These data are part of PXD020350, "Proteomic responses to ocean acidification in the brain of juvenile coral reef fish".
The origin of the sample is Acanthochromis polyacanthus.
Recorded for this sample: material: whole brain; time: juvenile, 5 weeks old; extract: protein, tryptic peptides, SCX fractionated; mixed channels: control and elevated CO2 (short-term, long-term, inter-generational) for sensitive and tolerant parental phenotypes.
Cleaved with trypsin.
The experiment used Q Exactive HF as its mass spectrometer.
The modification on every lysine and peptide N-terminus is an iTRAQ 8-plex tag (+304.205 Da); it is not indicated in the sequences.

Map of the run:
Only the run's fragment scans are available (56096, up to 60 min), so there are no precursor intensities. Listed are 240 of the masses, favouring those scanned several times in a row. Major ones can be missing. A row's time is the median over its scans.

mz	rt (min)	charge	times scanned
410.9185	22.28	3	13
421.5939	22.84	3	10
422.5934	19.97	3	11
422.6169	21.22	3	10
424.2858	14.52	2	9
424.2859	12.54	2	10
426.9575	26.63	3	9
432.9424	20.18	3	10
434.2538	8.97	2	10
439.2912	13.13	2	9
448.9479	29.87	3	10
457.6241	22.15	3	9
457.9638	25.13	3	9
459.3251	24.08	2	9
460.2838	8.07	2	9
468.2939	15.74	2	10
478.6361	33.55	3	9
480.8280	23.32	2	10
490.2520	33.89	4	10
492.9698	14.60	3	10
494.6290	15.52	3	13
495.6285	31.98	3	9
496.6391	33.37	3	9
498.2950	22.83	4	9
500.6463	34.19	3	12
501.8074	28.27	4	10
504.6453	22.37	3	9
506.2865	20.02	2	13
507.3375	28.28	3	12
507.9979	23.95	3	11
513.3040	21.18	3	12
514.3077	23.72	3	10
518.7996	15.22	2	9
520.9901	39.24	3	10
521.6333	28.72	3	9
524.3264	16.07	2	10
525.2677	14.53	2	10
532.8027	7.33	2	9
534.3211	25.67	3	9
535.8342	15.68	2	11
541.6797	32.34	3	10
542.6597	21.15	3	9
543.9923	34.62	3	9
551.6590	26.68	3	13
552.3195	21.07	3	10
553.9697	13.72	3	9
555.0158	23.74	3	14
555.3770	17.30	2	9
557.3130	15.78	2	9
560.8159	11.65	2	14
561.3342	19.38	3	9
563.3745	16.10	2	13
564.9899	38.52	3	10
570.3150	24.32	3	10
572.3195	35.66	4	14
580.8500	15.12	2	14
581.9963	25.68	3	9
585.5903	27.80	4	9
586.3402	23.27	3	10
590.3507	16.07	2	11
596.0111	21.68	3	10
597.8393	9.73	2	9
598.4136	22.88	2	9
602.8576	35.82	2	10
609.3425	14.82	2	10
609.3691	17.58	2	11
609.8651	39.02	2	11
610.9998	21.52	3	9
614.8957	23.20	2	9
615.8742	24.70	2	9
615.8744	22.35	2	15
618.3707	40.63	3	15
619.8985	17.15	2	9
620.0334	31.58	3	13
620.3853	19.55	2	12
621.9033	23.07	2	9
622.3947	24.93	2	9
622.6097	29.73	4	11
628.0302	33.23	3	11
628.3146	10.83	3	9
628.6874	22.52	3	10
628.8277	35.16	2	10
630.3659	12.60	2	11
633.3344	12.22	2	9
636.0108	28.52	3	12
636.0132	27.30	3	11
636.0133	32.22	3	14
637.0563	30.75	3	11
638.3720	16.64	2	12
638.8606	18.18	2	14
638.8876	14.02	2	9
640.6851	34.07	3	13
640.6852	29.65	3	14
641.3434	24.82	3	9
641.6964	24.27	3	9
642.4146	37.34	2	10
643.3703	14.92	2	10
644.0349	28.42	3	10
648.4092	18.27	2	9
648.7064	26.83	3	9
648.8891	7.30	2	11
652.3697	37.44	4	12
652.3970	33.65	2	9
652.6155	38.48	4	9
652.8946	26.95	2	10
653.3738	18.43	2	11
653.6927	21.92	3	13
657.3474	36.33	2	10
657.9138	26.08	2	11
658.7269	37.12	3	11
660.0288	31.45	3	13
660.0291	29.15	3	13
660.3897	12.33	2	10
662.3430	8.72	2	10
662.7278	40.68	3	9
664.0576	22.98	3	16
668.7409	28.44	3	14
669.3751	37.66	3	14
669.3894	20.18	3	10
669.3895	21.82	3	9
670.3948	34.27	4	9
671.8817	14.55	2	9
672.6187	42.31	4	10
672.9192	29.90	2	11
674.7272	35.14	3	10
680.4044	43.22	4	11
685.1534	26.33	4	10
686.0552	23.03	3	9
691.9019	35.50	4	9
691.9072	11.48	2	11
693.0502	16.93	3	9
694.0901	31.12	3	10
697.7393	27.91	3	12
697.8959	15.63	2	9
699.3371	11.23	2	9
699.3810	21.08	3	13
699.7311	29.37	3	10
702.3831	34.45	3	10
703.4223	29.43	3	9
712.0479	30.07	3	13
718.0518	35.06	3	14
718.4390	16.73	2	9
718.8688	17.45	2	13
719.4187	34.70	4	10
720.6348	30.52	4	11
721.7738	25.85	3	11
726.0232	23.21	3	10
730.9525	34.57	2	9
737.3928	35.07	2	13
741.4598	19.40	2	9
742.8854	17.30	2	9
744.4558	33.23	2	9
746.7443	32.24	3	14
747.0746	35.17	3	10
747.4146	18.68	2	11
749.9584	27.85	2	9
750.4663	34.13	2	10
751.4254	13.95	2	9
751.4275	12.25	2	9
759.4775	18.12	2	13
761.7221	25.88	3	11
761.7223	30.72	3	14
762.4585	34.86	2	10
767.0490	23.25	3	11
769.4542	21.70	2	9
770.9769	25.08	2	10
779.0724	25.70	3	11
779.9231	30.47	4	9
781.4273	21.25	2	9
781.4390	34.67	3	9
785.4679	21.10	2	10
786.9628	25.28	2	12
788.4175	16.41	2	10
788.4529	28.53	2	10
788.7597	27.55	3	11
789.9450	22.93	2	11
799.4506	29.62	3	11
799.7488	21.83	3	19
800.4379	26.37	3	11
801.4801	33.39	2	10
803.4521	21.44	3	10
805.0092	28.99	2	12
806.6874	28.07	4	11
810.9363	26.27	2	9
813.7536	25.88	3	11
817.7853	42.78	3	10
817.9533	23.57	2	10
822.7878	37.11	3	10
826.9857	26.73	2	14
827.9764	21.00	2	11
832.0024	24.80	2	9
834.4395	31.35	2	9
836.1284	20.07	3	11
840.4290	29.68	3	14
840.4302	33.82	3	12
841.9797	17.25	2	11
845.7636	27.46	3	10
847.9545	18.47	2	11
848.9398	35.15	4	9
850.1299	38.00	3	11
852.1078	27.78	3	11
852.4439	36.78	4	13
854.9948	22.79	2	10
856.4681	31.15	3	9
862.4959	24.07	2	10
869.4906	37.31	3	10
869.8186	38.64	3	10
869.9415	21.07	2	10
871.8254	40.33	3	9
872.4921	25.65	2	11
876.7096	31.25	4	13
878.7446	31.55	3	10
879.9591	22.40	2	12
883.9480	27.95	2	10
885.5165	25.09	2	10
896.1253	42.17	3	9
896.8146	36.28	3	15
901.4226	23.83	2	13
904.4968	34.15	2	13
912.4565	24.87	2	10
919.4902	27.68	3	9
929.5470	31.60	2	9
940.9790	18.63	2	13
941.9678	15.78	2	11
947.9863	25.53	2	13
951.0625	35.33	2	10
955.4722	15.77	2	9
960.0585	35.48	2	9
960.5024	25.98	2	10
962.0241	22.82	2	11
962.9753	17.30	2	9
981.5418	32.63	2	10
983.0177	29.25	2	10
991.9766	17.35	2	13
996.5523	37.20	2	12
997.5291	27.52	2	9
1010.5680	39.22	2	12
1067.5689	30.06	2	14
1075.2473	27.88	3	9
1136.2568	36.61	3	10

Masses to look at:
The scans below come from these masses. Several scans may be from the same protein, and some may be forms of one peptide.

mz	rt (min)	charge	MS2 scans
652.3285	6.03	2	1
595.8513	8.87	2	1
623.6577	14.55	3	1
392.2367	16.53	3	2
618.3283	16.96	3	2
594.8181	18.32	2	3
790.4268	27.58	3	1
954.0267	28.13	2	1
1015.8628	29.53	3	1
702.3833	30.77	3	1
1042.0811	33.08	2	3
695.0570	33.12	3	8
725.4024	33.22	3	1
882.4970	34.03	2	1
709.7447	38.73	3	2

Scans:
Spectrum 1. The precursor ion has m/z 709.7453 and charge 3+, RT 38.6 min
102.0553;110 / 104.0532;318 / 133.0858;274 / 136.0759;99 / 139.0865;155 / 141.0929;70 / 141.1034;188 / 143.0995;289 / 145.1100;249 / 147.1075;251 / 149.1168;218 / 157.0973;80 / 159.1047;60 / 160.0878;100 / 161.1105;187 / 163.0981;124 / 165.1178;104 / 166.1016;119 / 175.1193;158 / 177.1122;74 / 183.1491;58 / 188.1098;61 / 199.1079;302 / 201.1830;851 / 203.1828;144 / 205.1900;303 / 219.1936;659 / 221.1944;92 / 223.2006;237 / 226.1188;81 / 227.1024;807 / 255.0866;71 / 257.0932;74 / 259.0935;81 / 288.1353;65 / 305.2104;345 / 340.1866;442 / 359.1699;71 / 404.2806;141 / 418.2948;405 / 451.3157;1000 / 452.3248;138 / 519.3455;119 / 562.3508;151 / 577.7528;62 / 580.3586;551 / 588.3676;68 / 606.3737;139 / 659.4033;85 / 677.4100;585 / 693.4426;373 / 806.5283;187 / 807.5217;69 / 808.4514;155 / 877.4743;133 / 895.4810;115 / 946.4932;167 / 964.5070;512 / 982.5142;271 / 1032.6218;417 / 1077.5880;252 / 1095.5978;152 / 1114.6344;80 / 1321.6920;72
Interpreted peaks:
451.3157  y1 +K
580.3586  y2 +E
693.4426  y3 +L
806.5283  y4 +L
1032.6218  y6 +PE
418.2948  b1 +L
519.3455  b2 +T
606.3737  b3 +S
677.4100  b4 +A
808.4514  b5 +M
895.4810  b6 +S
982.5142  b7 +S
1095.5978  b8 +L
1321.6920  b10 +PE
562.3508  y2-H2O
588.3676  b3-H2O
659.4033  b4-H2O
877.4743  b6-H2O
964.5070  b7-H2O
1077.5880  b8-H2O
199.1079  PE-CO internal
227.1024  PE internal
340.1866  LPE internal
102.0553  immonium E
104.0532  immonium M
305.2104  whole tag
Top hit: LTSAMSSLPELLEK
Probability correct: 99%
From: Sec1 family domain-containing protein 1 (A0A3Q1FXS8)

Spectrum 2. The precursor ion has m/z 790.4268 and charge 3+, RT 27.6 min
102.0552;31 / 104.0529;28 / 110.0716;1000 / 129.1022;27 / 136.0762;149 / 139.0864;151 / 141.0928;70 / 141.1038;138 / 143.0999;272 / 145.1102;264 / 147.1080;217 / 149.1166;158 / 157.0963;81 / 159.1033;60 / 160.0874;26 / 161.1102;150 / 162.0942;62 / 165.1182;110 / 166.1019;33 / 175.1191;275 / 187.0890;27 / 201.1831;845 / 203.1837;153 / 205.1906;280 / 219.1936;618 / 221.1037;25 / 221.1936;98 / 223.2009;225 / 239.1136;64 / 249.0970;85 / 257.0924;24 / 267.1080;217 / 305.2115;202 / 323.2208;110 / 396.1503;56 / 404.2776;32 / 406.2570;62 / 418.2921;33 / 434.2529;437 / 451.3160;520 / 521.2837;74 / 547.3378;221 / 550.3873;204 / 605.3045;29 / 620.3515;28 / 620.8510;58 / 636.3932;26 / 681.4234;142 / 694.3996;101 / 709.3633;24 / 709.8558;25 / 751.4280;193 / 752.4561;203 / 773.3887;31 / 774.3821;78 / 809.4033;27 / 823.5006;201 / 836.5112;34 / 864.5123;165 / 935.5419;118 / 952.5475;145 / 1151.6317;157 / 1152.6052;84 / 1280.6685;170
Interpreted peaks:
451.3160  y1 +K
550.3873  y2 +V
681.4234  y3 +M
752.4561  y4 +A
823.5006  y5 +A
952.5475  y6 +E
434.2529  b1 +E
547.3378  b2 +I
694.3996  b3 +F
751.4280  b4 +G
864.5123  b5 +I
935.5419  b6 +A
1151.6317  b8 +TD
1280.6685  b9 +E
709.3633  b10 2+ +H
809.4033  b12 2+ +EA
406.2570  a1
836.5112  a5
239.1136  EH-CO internal
249.0970  EH-H2O internal
267.1080  EH internal
396.1503  EHE internal
102.0552  immonium E
104.0529  immonium M
110.0716  immonium H
305.2115  whole tag
Top hit: EIFGIATDEHEAAMVK
Probability correct: 99%
From: DCC-interacting protein 13-beta (APPL2, A0A3Q1EWQ1)

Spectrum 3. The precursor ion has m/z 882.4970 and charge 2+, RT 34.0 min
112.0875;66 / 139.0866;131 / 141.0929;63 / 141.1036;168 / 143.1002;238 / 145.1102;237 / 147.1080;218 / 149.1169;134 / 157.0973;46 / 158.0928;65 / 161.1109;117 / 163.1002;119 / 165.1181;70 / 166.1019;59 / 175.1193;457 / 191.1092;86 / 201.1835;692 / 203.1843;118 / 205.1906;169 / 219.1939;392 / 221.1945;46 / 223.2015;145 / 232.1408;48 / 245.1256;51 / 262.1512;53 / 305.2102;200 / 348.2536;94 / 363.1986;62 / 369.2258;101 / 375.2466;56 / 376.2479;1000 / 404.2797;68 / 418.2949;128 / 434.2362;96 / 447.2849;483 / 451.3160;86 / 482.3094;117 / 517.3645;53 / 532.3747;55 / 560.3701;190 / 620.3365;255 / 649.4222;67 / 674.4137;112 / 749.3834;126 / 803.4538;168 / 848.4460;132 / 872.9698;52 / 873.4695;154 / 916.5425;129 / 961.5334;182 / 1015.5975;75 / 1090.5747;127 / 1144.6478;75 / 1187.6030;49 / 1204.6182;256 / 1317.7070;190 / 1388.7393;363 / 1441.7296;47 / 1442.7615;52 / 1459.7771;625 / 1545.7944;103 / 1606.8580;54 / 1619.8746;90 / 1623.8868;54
Interpreted peaks:
175.1193  y1 +R
262.1512  y2 +S
363.1986  y3 +T
434.2362  y4 +A
620.3365  y6 +SV
749.3834  y7 +E
848.4460  y8 +V
961.5334  y9 +L
1090.5747  y10 +E
1204.6182  y11 +N
1317.7070  y12 +L
1388.7393  y13 +A
376.2479  b1 +A
447.2849  b2 +A
560.3701  b3 +L
674.4137  b4 +N
803.4538  b5 +E
916.5425  b6 +L
1144.6478  b8 +VE
158.0928  y1-NH3
245.1256  y2-NH3
1187.6030  y11-NH3
348.2536  a1
532.3747  a3
112.0875  immonium R-NH3
305.2102  whole tag
Top hit: AALNELVESVATSR
Probability correct: 99%
From: Serine/threonine protein phosphatase 2A regulatory subunit (A0A3Q1EQA0)

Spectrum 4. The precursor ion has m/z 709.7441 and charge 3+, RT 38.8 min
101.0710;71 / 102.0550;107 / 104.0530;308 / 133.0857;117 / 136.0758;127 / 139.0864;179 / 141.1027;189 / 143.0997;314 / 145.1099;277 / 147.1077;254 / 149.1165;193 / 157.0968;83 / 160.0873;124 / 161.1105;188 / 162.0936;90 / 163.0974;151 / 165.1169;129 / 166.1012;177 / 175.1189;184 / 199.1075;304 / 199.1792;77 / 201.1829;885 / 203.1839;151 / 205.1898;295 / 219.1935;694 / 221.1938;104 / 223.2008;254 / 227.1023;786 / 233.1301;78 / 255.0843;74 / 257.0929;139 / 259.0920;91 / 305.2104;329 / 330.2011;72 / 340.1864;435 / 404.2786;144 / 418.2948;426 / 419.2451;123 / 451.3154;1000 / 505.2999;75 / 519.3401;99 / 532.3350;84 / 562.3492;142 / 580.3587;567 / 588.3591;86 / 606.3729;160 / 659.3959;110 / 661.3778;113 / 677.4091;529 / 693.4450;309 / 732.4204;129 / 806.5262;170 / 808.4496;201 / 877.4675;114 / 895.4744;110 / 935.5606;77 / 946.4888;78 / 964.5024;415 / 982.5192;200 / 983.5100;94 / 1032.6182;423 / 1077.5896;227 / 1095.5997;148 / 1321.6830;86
The same precursor as scan 1 and at about the same time. Recurring here: scan 1's b7, b8, b10, y1, y2, y3, y4 and y6.
Interpreted peaks:
451.3154  y1 +K
580.3587  y2 +E
693.4450  y3 +L
806.5262  y4 +L
935.5606  y5 +E
1032.6182  y6 +P
418.2948  b1 +L
519.3401  b2 +T
606.3729  b3 +S
677.4091  b4 +A
808.4496  b5 +M
895.4744  b6 +S
982.5192  b7 +S
1095.5997  b8 +L
1321.6830  b10 +PE
562.3492  y2-H2O
588.3591  b3-H2O
659.3959  b4-H2O
877.4675  b6-H2O
964.5024  b7-H2O
1077.5896  b8-H2O
199.1075  PE-CO internal
227.1023  PE internal
340.1864  LPE internal
102.0550  immonium E
104.0530  immonium M
305.2104  whole tag
Top hit: LTSAMSSLPELLEK
Probability correct: 99%
From: Sec1 family domain-containing protein 1 (A0A3Q1FXS8)

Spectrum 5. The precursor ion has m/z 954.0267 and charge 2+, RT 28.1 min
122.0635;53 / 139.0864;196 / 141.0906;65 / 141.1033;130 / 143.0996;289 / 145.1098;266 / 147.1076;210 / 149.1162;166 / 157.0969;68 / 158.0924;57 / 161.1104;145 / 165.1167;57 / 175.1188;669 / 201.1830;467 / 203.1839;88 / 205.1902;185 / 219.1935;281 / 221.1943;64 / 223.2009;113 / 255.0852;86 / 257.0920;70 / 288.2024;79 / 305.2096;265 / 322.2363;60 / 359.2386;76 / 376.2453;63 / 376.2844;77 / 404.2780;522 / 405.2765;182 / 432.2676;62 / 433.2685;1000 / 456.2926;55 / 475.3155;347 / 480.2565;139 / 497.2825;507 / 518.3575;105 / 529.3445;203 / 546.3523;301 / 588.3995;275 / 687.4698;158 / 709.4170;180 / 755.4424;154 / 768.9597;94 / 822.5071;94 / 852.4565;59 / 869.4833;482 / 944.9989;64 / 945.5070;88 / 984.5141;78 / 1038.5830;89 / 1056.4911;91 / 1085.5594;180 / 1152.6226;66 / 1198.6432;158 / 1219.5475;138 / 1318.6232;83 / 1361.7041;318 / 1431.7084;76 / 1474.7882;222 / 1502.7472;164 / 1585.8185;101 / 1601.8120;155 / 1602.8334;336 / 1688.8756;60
Interpreted peaks:
175.1188  y1 +R
288.2024  y2 +I
359.2386  y3 +A
529.3445  y5 +AV
755.4424  y7 +PE
869.4833  y8 +N
984.5141  y9 +D
1085.5594  y10 +T
1198.6432  y11 +L
1361.7041  y12 +Y
1474.7882  y13 +I
433.2685  b1 +Q
546.3523  b2 +I
709.4170  b3 +Y
822.5071  b4 +L
1038.5830  b6 +TD
1152.6226  b7 +N
158.0924  y1-NH3
852.4565  y8-NH3
1602.8334  b12-NH3
405.2765  a1
518.3575  a2
945.5070  precursor-NH3 2+
305.2096  whole tag
Top hit: QIYLTDNPEAVAIR
Probability correct: 99%
From: DCC-interacting protein 13-beta (APPL2, A0A3Q1EWQ1)
Probably mixed in: VALVYGQMNEPPGAR, charge 2, m/z 953.51; its peaks: b2 475.3155, y5 497.2825, b3 588.3995, b4 687.4698, y10 1056.4911, y11 1219.5475, y12 1318.6232, y13 1431.7084, y14 1502.7472

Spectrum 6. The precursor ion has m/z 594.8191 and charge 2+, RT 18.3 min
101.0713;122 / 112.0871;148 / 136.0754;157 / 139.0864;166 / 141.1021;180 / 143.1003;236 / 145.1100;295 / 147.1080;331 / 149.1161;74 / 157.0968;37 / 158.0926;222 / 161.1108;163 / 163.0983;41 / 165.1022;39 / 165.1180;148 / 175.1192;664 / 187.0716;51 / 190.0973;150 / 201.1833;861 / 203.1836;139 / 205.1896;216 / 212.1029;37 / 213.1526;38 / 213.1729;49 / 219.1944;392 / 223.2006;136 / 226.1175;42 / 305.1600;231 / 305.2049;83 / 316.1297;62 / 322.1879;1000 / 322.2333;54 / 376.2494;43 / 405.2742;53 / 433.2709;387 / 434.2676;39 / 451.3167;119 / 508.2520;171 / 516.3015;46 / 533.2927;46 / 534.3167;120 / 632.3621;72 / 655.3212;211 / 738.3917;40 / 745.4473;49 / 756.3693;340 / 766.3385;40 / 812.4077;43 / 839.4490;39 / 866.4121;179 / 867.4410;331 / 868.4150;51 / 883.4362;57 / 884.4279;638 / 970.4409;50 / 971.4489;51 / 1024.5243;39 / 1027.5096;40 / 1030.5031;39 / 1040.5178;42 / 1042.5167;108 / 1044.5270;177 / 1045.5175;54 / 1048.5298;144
Interpreted peaks:
175.1192  y1 +R
322.1879  y2 +F
508.2520  y4 +GE
655.3212  y5 +F
756.3693  y6 +T
433.2709  b1 +Q
534.3167  b2 +T
158.0926  y1-NH3
305.1600  y2-NH3
405.2742  a1
101.0713  immonium Q
112.0871  immonium R-NH3
Top hit: QTFGEFR
Probability correct: 99%
From: Proteolipid protein 1b (A0A3Q1EEQ3)

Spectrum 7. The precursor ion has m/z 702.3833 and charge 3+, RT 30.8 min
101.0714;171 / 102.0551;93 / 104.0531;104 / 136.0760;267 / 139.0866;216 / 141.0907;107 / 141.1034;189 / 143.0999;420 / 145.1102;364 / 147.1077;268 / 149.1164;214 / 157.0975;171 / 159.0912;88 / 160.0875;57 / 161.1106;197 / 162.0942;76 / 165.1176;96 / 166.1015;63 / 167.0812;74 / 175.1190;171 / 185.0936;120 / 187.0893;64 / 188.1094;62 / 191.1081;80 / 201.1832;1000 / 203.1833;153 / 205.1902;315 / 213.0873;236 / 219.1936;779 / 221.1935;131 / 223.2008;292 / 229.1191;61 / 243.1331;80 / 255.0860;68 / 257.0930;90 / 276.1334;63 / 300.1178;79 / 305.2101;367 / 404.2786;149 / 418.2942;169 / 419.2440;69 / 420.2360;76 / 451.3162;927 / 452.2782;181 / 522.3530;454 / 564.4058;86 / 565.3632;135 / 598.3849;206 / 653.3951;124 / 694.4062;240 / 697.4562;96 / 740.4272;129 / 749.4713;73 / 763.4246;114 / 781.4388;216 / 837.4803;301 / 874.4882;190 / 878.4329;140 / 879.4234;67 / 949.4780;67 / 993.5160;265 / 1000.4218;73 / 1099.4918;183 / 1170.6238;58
Interpreted peaks:
451.3162  y1 +K
522.3530  y2 +A
653.3951  y3 +M
740.4272  y4 +S
837.4803  y5 +P
419.2440  y5 2+
452.2782  b1 +F
565.3632  b2 +L
694.4062  b3 +E
781.4388  b4 +S
993.5160  b6 +PD
763.4246  b4-H2O
300.1178  SPD internal
101.0714  immonium Q
102.0551  immonium E
104.0531  immonium M
305.2101  whole tag
Top hit: FLESPDFQPSMAK
Probability correct: 90%
From: Serine/threonine protein phosphatase 2A regulatory subunit (A0A3Q1EQA0)

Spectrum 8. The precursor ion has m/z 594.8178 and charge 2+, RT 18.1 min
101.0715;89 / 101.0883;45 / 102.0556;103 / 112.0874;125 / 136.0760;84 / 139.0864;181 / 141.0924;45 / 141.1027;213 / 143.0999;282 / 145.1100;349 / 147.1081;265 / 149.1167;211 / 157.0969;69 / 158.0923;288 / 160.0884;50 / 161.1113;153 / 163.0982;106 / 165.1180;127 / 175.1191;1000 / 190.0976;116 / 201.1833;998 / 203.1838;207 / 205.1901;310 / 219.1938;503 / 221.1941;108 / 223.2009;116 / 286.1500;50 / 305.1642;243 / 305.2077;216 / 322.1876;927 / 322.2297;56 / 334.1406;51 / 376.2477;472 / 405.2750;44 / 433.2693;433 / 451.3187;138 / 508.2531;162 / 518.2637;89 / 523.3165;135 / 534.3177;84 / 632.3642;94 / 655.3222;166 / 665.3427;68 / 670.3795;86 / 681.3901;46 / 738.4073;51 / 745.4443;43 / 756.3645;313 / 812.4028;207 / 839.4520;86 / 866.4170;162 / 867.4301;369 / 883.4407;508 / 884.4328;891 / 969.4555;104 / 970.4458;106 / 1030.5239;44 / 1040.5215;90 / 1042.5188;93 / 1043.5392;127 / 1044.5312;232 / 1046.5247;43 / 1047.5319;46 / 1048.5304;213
Same precursor as scan 6 and at about the same time. The peaks in common include scan 6's b1, b2, y1, y2, y4, y5 and y6.
Interpreted peaks:
175.1191  y1 +R
322.1876  y2 +F
508.2531  y4 +GE
655.3222  y5 +F
756.3645  y6 +T
433.2693  b1 +Q
534.3177  b2 +T
681.3901  b3 +F
738.4073  b4 +G
158.0923  y1-NH3
305.1642  y2-NH3
405.2750  a1
334.1406  FGE internal
101.0715  immonium Q
102.0556  immonium E
112.0874  immonium R-NH3
Top hit: QTFGEFR
Probability correct: 99%
From: Proteolipid protein 1b (A0A3Q1EEQ3)

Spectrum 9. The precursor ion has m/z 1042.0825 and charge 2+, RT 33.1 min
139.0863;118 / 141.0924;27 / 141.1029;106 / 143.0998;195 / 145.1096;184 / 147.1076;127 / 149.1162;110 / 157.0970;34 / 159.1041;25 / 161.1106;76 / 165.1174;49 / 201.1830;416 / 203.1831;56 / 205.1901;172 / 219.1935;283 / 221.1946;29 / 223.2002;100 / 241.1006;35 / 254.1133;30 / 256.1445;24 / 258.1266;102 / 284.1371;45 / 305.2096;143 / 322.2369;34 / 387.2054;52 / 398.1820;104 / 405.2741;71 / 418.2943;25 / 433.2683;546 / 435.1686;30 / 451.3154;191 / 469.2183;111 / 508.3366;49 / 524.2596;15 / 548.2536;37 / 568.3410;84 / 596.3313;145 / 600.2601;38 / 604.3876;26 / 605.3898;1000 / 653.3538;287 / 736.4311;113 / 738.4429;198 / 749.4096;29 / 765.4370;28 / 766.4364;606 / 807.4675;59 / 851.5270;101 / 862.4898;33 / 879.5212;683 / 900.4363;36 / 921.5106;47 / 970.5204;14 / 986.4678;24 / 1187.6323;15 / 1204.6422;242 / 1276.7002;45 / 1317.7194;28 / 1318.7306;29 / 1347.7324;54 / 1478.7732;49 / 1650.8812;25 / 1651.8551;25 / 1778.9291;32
Interpreted peaks:
451.3154  y1 +K
508.3366  y2 +G
605.3898  y3 +P
736.4311  y4 +M
807.4675  y5 +A
921.5106  y6 +N
1204.6422  y8 +PW
1317.7194  y9 +L
1650.8812  y12 +YGL
433.2683  b1 +Q
596.3313  b2 +Y
653.3538  b3 +G
766.4364  b4 +L
879.5212  b5 +L
1276.7002  b8 +PWN
1347.7324  b9 +A
1478.7732  b10 +M
749.4096  b4-NH3
862.4898  b5-NH3
405.2741  a1
568.3410  a2
738.4429  a4
851.5270  a5
256.1445  PW-CO internal
284.1371  PW internal
398.1820  PWN internal
469.2183  PWNA internal
600.2601  PWNAM internal
305.2096  whole tag
1318.7306  y9 M+1
Top hit: QYGLLPWNAMPGK
Probability correct: 99%
From: Proteolipid protein 1b (A0A3Q1EEQ3)

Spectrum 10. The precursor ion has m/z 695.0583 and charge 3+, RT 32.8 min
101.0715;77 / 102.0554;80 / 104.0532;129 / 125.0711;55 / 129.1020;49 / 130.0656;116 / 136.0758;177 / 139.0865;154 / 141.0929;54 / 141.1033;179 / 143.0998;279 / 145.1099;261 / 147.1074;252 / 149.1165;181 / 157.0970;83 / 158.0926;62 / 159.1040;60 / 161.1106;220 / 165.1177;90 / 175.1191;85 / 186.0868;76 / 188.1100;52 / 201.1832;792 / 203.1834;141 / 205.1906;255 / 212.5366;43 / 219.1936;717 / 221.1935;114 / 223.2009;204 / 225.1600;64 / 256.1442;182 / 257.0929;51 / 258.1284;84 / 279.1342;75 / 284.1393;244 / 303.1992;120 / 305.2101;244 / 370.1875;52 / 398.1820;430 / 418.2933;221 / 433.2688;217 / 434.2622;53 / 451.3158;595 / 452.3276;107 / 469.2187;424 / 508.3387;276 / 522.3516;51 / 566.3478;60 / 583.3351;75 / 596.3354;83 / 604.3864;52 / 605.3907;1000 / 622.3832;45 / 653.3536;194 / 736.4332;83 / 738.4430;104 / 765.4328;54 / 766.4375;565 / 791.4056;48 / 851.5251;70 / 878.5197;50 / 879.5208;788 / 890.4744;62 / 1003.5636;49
The same neutral mass as scan 9, in a different charge state and at about the same time. Shared peaks include scan 9's b2, b3, b4, b5, y1, y2, y3 and y4.
Interpreted peaks:
451.3158  y1 +K
508.3387  y2 +G
605.3907  y3 +P
303.1992  y3 2+
736.4332  y4 +M
433.2688  b1 +Q
596.3354  b2 +Y
653.3536  b3 +G
766.4375  b4 +L
879.5208  b5 +L
738.4430  a4
851.5251  a5
398.1820  PWN internal
469.2187  PWNA internal
101.0715  immonium Q
104.0532  immonium M
136.0758  immonium Y
305.2101  whole tag
Top hit: QYGLLPWNAMPGK
Probability correct: 99%
From: Proteolipid protein 1b (A0A3Q1EEQ3)

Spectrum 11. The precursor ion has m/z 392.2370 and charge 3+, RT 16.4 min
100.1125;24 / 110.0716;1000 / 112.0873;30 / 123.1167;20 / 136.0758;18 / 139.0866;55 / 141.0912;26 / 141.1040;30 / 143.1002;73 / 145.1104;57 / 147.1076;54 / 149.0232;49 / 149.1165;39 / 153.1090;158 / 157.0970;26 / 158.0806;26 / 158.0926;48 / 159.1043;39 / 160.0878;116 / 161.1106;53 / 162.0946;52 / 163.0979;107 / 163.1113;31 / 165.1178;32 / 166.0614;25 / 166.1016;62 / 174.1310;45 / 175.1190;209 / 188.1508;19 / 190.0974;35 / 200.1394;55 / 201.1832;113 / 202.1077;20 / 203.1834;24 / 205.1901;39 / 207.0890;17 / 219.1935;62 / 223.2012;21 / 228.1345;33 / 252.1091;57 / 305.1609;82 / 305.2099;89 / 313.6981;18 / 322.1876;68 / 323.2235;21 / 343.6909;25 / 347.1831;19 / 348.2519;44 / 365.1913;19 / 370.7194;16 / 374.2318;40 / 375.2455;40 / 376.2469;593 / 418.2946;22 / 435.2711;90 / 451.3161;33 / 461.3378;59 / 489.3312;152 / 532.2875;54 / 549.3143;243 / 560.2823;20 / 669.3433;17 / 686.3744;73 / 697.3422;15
Interpreted peaks:
175.1190  y1 +R
322.1876  y2 +F
435.2711  y3 +I
549.3143  y4 +N
686.3744  y5 +H
343.6909  y5 2+
376.2469  b1 +A
489.3312  b2 +I
313.6981  b3 2+ +H
370.7194  b4 2+ +N
158.0926  y1-NH3
305.1609  y2-NH3
532.2875  y4-NH3
669.3433  y5-NH3
348.2519  a1
461.3378  a2
200.1394  NI-CO internal
228.1345  NI internal
252.1091  HN internal
365.1913  IHN internal
110.0716  immonium H
112.0873  immonium R-NH3
305.2099  whole tag
Top hit: AIHNIFR
Probability correct: 85%
Next best: ALHNIFR, 15%
From: DCC-interacting protein 13-beta (APPL2, A0A3Q1EWQ1)

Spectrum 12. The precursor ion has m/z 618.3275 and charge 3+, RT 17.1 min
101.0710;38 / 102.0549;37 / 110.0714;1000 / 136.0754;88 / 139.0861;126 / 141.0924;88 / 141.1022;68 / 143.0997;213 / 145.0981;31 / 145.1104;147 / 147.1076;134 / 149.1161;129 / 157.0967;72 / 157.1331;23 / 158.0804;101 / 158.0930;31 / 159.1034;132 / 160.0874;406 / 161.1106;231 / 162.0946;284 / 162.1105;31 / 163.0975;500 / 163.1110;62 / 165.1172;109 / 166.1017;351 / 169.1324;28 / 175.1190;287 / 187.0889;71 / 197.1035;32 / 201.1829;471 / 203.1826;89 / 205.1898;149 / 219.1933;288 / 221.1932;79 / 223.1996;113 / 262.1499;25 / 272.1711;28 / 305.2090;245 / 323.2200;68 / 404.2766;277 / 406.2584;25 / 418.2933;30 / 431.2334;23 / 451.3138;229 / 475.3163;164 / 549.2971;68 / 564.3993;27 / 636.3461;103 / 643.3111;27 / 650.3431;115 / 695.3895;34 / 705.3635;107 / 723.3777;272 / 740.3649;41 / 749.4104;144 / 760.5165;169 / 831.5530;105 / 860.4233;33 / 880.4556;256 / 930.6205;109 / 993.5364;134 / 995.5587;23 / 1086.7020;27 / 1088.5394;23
Interpreted peaks:
175.1190  y1 +R
549.2971  y5
650.3431  y6 +T
749.4104  y7 +V
880.4556  y8 +M
993.5364  y9 +L
406.2584  b1 +T
636.3461  b3 +TE
723.3777  b4 +S
158.0930  y1-NH3
705.3635  b4-H2O
695.3895  a4
102.0549  immonium E
110.0714  immonium H
305.2090  whole tag
Top hit: TTESHLMVTSSSIR
Probability correct: 99%
From: DCC-interacting protein 13-beta (APPL2, A0A3Q1EWQ1)

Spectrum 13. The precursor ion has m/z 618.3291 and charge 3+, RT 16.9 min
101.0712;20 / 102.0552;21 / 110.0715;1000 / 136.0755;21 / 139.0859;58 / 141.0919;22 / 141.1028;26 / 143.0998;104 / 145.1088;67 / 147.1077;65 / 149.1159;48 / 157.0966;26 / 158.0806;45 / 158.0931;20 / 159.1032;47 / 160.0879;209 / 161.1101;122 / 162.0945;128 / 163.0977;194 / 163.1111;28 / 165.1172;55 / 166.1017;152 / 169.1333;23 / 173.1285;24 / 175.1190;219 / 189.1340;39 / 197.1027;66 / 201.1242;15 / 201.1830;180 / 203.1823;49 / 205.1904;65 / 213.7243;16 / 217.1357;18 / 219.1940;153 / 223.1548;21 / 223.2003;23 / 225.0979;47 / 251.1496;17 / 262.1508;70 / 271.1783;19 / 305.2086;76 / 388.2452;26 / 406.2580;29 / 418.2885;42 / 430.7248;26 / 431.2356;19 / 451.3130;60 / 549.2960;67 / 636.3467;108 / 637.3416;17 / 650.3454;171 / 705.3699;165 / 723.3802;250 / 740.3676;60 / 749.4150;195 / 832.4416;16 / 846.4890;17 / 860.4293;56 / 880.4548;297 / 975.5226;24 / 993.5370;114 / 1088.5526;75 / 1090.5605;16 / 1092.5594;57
The same precursor as scan 12 and at about the same time. Recurring here: scan 12's b3, b4, y1, y5, y6, y7, y8 and y9.
Interpreted peaks:
175.1190  y1 +R
549.2960  y5
650.3454  y6 +T
749.4150  y7 +V
880.4548  y8 +M
993.5370  y9 +L
406.2580  b1 +T
636.3467  b3 +TE
723.3802  b4 +S
860.4293  b5 +H
430.7248  b5 2+
158.0931  y1-NH3
271.1783  y2-NH3
975.5226  y9-H2O
705.3699  b4-H2O
832.4416  a5
173.1285  VT-CO internal
197.1027  SH-CO internal
201.1242  VT internal
223.1548  HL-CO internal
225.0979  SH internal
251.1496  HL internal
102.0552  immonium E
110.0715  immonium H
Top hit: TTESHLMVTSSSIR
Probability correct: 99%
From: DCC-interacting protein 13-beta (APPL2, A0A3Q1EWQ1)

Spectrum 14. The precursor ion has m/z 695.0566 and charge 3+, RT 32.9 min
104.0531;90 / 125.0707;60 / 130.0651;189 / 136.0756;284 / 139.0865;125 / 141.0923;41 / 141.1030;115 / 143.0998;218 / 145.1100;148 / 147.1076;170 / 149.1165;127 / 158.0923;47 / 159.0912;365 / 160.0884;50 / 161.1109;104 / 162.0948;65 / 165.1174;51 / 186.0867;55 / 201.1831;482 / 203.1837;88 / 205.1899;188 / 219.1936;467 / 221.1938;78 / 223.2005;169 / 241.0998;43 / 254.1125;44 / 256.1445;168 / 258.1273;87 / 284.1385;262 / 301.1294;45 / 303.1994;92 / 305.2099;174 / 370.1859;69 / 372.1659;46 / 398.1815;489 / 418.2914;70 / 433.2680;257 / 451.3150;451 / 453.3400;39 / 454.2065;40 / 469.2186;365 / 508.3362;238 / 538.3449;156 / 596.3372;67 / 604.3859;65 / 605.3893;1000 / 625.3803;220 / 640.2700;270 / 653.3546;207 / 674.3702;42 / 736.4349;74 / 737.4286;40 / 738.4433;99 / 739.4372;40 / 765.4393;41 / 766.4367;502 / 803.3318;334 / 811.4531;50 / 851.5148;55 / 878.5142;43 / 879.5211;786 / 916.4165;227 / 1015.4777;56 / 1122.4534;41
Same neutral mass as scan 9, at another charge and at about the same time. Recurring here: scan 9's b2, b3, b4, b5, y1, y2, y3 and y4.
Interpreted peaks:
451.3150  y1 +K
508.3362  y2 +G
605.3893  y3 +P
303.1994  y3 2+
736.4349  y4 +M
433.2680  b1 +Q
596.3372  b2 +Y
653.3546  b3 +G
766.4367  b4 +L
879.5211  b5 +L
738.4433  a4
372.1659  WNA internal
398.1815  PWN internal
469.2186  PWNA internal
104.0531  immonium M
136.0756  immonium Y
159.0912  immonium W
305.2099  whole tag
Top hit: QYGLLPWNAMPGK
Probability correct: 99%
From: Proteolipid protein 1b (A0A3Q1EEQ3)

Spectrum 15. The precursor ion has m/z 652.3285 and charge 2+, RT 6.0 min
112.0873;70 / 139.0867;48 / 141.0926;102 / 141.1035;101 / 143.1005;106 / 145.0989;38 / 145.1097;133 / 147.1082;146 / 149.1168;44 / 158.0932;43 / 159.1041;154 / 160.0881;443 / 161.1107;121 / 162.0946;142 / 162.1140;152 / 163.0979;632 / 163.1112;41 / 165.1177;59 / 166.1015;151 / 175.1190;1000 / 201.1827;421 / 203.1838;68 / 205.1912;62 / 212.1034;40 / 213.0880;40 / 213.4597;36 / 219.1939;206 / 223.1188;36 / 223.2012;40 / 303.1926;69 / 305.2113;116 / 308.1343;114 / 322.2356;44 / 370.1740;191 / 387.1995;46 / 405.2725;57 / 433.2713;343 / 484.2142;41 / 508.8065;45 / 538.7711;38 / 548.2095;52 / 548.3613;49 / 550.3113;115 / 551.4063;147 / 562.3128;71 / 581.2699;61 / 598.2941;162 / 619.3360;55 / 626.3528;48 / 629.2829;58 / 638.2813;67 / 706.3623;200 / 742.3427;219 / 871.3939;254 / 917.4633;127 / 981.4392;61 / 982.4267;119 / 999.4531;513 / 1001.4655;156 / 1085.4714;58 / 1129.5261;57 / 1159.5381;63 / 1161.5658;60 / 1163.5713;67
Interpreted peaks:
175.1190  y1 +R
387.1995  y3 +PD
598.2941  y5 +PN
742.3427  y7 +GS
871.3939  y8 +E
433.2713  b1 +Q
562.3128  b2 +E
619.3360  b3 +G
706.3623  b4 +S
917.4633  b6 +PN
158.0932  y1-NH3
370.1740  y3-NH3
484.2142  y4-NH3
581.2699  y5-NH3
405.2725  a1
112.0873  immonium R-NH3
305.2113  whole tag
Top hit: QEGSPNPDR
Probability correct: 99%
From: DCC-interacting protein 13-beta (APPL2, A0A3Q1EWQ1)

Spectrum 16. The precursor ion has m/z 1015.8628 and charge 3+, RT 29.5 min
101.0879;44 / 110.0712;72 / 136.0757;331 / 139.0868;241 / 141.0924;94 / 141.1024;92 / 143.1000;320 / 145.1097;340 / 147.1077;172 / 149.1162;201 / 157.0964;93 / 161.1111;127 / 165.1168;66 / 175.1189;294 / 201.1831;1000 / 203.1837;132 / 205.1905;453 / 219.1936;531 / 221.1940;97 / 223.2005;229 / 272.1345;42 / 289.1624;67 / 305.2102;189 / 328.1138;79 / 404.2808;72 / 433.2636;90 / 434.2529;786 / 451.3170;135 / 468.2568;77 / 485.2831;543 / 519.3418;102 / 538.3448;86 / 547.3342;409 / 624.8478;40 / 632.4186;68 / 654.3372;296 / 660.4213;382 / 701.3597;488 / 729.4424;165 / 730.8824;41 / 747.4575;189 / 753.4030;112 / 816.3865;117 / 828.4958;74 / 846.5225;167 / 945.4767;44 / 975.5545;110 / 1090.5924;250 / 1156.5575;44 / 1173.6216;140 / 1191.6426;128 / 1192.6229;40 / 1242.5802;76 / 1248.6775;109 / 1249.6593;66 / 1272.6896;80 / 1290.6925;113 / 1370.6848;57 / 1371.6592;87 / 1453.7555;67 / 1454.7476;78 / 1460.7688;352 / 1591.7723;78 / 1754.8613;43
Interpreted peaks:
175.1189  y1 +R
289.1624  y2 +N
485.2831  y4 +PV
701.3597  y6 +SE
816.3865  y7 +D
1248.6775  y8 +K
624.8478  y8 2+
1460.7688  y10 +PD
730.8824  y10 2+
1754.8613  y12 +YM
434.2529  b1 +E
547.3342  b2 +L
660.4213  b3 +L
747.4575  b4 +S
846.5225  b5 +V
975.5545  b6 +E
1090.5924  b7 +D
1191.6426  b8 +T
1290.6925  b9 +V
1453.7555  b10 +Y
272.1345  y2-NH3
468.2568  y4-NH3
729.4424  b4-H2O
1173.6216  b8-H2O
1272.6896  b9-H2O
519.3418  a2
632.4186  a3
136.0757  immonium Y
305.2102  whole tag
1454.7476  b10 M+1
Top hit: ELLSVEDTVYMPDKDSEPVNR selected as M+1
Probability correct: 99%
From: DCC-interacting protein 13-beta (APPL2, A0A3Q1EWQ1)

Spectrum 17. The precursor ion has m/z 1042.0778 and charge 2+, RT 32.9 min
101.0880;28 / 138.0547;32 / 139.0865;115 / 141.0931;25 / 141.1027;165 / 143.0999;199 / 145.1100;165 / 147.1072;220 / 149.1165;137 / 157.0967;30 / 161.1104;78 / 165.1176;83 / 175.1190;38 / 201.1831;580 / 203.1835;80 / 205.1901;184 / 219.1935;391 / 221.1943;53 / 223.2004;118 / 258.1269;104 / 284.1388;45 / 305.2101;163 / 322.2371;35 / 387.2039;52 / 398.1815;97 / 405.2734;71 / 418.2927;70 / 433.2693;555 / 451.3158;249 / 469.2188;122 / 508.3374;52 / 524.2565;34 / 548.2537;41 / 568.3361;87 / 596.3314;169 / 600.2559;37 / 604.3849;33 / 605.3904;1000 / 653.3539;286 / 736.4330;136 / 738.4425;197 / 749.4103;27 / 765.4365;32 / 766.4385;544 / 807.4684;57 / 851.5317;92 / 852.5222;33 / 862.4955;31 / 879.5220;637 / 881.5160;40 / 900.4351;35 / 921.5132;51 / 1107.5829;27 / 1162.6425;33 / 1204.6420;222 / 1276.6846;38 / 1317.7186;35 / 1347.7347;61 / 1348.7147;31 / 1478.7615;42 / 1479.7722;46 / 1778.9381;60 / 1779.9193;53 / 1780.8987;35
Same neutral mass as scan 14, at another charge and at about the same time. Shared peaks include that scan's b2, b3, b4, b5, y1, y2, y3 and y4.
Interpreted peaks:
451.3158  y1 +K
508.3374  y2 +G
605.3904  y3 +P
736.4330  y4 +M
807.4684  y5 +A
921.5132  y6 +N
1107.5829  y7 +W
1204.6420  y8 +P
1317.7186  y9 +L
433.2693  b1 +Q
596.3314  b2 +Y
653.3539  b3 +G
766.4385  b4 +L
879.5220  b5 +L
1162.6425  b7 +PW
1276.6846  b8 +N
1347.7347  b9 +A
1478.7615  b10 +M
749.4103  b4-NH3
862.4955  b5-NH3
405.2734  a1
568.3361  a2
738.4425  a4
851.5317  a5
284.1388  PW internal
398.1815  PWN internal
469.2188  PWNA internal
600.2559  PWNAM internal
305.2101  whole tag
1479.7722  b10 M+1
Top hit: QYGLLPWNAMPGK
Probability correct: 99%
From: Proteolipid protein 1b (A0A3Q1EEQ3)

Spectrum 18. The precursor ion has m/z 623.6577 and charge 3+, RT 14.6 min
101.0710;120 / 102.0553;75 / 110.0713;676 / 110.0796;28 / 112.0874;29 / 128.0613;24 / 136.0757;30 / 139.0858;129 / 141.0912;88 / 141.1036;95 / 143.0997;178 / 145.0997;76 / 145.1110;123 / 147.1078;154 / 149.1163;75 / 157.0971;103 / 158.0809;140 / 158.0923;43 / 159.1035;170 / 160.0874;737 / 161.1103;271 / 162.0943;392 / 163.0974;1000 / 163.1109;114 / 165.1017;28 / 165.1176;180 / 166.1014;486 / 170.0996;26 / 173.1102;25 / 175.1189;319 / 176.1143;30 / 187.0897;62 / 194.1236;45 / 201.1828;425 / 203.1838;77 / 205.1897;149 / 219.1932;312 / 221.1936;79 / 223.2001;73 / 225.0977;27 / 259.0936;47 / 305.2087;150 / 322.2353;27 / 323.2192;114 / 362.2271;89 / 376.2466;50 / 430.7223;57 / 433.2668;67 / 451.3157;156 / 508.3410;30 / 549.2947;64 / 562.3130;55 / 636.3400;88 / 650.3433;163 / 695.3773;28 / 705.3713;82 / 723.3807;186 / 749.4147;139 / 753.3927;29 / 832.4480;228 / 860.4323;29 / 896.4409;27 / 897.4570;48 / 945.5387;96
Relative to scan 13, this peptide measures about 15.99 Da heavier. The peaks in common include that scan's b3, b4, b5, b5 2+, y1, y5, y6 and y7. Moved by the same mass: that scan's y8 to 896.4409.
Interpreted peaks:
175.1189  y1 +R
549.2947  y5
650.3433  y6 +T
749.4147  y7 +V
896.4409  y8 +M[+15.9949]
636.3400  b3 +TTE
723.3807  b4 +S
860.4323  b5 +H
430.7223  b5 2+
158.0923  y1-NH3
705.3713  b4-H2O
832.4480  a5
102.0553  immonium E
110.0713  immonium H
112.0874  immonium R-NH3
305.2087  whole tag
Top hit: TTESHLM[+15.9949]VTSSSIR
Probability correct: 99%
From: DCC-interacting protein 13-beta (APPL2, A0A3Q1EWQ1)

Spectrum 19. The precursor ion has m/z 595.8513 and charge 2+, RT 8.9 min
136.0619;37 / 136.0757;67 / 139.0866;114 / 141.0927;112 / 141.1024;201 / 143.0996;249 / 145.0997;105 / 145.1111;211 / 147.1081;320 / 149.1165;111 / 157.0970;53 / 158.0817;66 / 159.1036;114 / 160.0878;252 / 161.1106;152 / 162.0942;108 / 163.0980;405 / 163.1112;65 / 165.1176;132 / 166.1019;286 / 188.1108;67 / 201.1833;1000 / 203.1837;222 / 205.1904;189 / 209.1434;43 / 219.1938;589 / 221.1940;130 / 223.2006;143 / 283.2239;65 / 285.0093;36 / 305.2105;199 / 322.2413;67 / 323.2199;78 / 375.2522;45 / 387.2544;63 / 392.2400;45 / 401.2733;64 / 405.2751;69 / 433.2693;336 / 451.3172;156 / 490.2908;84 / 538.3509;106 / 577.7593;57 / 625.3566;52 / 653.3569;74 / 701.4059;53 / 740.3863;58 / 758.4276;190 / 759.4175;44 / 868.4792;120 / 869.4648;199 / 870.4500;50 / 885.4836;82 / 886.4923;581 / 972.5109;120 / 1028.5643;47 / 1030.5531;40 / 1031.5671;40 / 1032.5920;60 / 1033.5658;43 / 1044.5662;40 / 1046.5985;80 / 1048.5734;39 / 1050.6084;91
Interpreted peaks:
701.4059  y5
758.4276  y6 +G
433.2693  b1 +Q
490.2908  b2 +G
653.3569  b3 +Y
885.4836  b5-H2O
405.2751  a1
625.3566  a3
136.0757  immonium Y
305.2105  whole tag
Top hit: QGYLHIR
Probability correct: 25%
From: a variant or close relative of DCC-interacting protein 13-beta (APPL2, A0A3Q1EWQ1), if the peptide is right

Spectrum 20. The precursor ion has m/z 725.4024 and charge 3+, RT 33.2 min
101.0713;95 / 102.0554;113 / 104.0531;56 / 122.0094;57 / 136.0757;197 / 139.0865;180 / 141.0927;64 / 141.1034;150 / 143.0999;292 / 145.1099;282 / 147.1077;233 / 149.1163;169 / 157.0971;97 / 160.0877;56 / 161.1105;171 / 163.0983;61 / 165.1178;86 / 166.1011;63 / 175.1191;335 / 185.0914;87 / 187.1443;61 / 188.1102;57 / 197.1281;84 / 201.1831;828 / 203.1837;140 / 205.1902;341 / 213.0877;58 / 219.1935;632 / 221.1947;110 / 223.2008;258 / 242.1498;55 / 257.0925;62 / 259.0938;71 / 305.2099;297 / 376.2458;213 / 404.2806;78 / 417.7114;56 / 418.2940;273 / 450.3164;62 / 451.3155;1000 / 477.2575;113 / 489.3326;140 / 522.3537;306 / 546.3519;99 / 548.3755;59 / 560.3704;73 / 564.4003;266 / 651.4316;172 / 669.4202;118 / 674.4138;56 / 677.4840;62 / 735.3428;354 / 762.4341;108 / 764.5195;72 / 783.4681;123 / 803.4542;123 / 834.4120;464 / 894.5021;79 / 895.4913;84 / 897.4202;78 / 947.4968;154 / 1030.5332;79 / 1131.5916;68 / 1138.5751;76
Interpreted peaks:
451.3155  y1 +K
522.3537  y2 +A
669.4202  y3 +F
783.4681  y4 +N
477.2575  b2 +GD
735.3428  b4 +EE
834.4120  b5 +V
947.4968  b6 +I
894.5021  y5-NH3
1030.5332  b7-H2O
101.0713  immonium Q
102.0554  immonium E
305.2099  whole tag
Top hit: GDEEVITTLQNFAK selected as M+1
Probability correct: 95%
From: DCC-interacting protein 13-beta (APPL2, A0A3Q1EWQ1)

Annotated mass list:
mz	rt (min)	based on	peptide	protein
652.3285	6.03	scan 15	QEGSPNPDR	APPL2
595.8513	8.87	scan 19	QGYLHIR (only a guess)	a variant or close relative of APPL2, if the peptide is right
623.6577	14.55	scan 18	TTESHLM[+15.9949]VTSSSIR	APPL2
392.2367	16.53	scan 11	AIHNIFR	APPL2
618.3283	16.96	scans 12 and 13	TTESHLMVTSSSIR	APPL2
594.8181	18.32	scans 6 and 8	QTFGEFR	Proteolipid protein 1b (A0A3Q1EEQ3)
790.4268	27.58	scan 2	EIFGIATDEHEAAMVK	APPL2
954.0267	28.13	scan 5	QIYLTDNPEAVAIR	APPL2
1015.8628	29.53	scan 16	ELLSVEDTVYMPDKDSEPVNR selected as M+1	APPL2
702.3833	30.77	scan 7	FLESPDFQPSMAK	Serine/threonine protein phosphatase 2A regulatory subunit (A0A3Q1EQA0)
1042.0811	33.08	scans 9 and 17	QYGLLPWNAMPGK	Proteolipid protein 1b (A0A3Q1EEQ3)
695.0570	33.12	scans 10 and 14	QYGLLPWNAMPGK	Proteolipid protein 1b (A0A3Q1EEQ3)
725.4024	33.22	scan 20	GDEEVITTLQNFAK selected as M+1	APPL2
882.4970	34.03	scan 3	AALNELVESVATSR	Serine/threonine protein phosphatase 2A regulatory subunit (A0A3Q1EQA0)
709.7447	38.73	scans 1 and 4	LTSAMSSLPELLEK	Sec1 family domain-containing protein 1 (A0A3Q1FXS8)

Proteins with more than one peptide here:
- Scans 2, 5, 11, 12, 13, 15, 16, 18 and 20: 7 peptides of DCC-interacting protein 13-beta (APPL2, A0A3Q1EWQ1). These scans cover residues 79-92, 132-147, 254-274, 375-388, 407-415 and 521-541 of its 664 residues. Scan 19 may belong here too.
- Scans 3 and 7: 2 peptides of Serine/threonine protein phosphatase 2A regulatory subunit (A0A3Q1EQA0). These scans cover residues 103-116 and 173-185 of its 520 residues.
- Scans 6, 8, 9, 10, 14 and 17: 2 peptides of Proteolipid protein 1b (A0A3Q1EEQ3). These scans cover residues 111-117 and 186-198 of its 257 residues.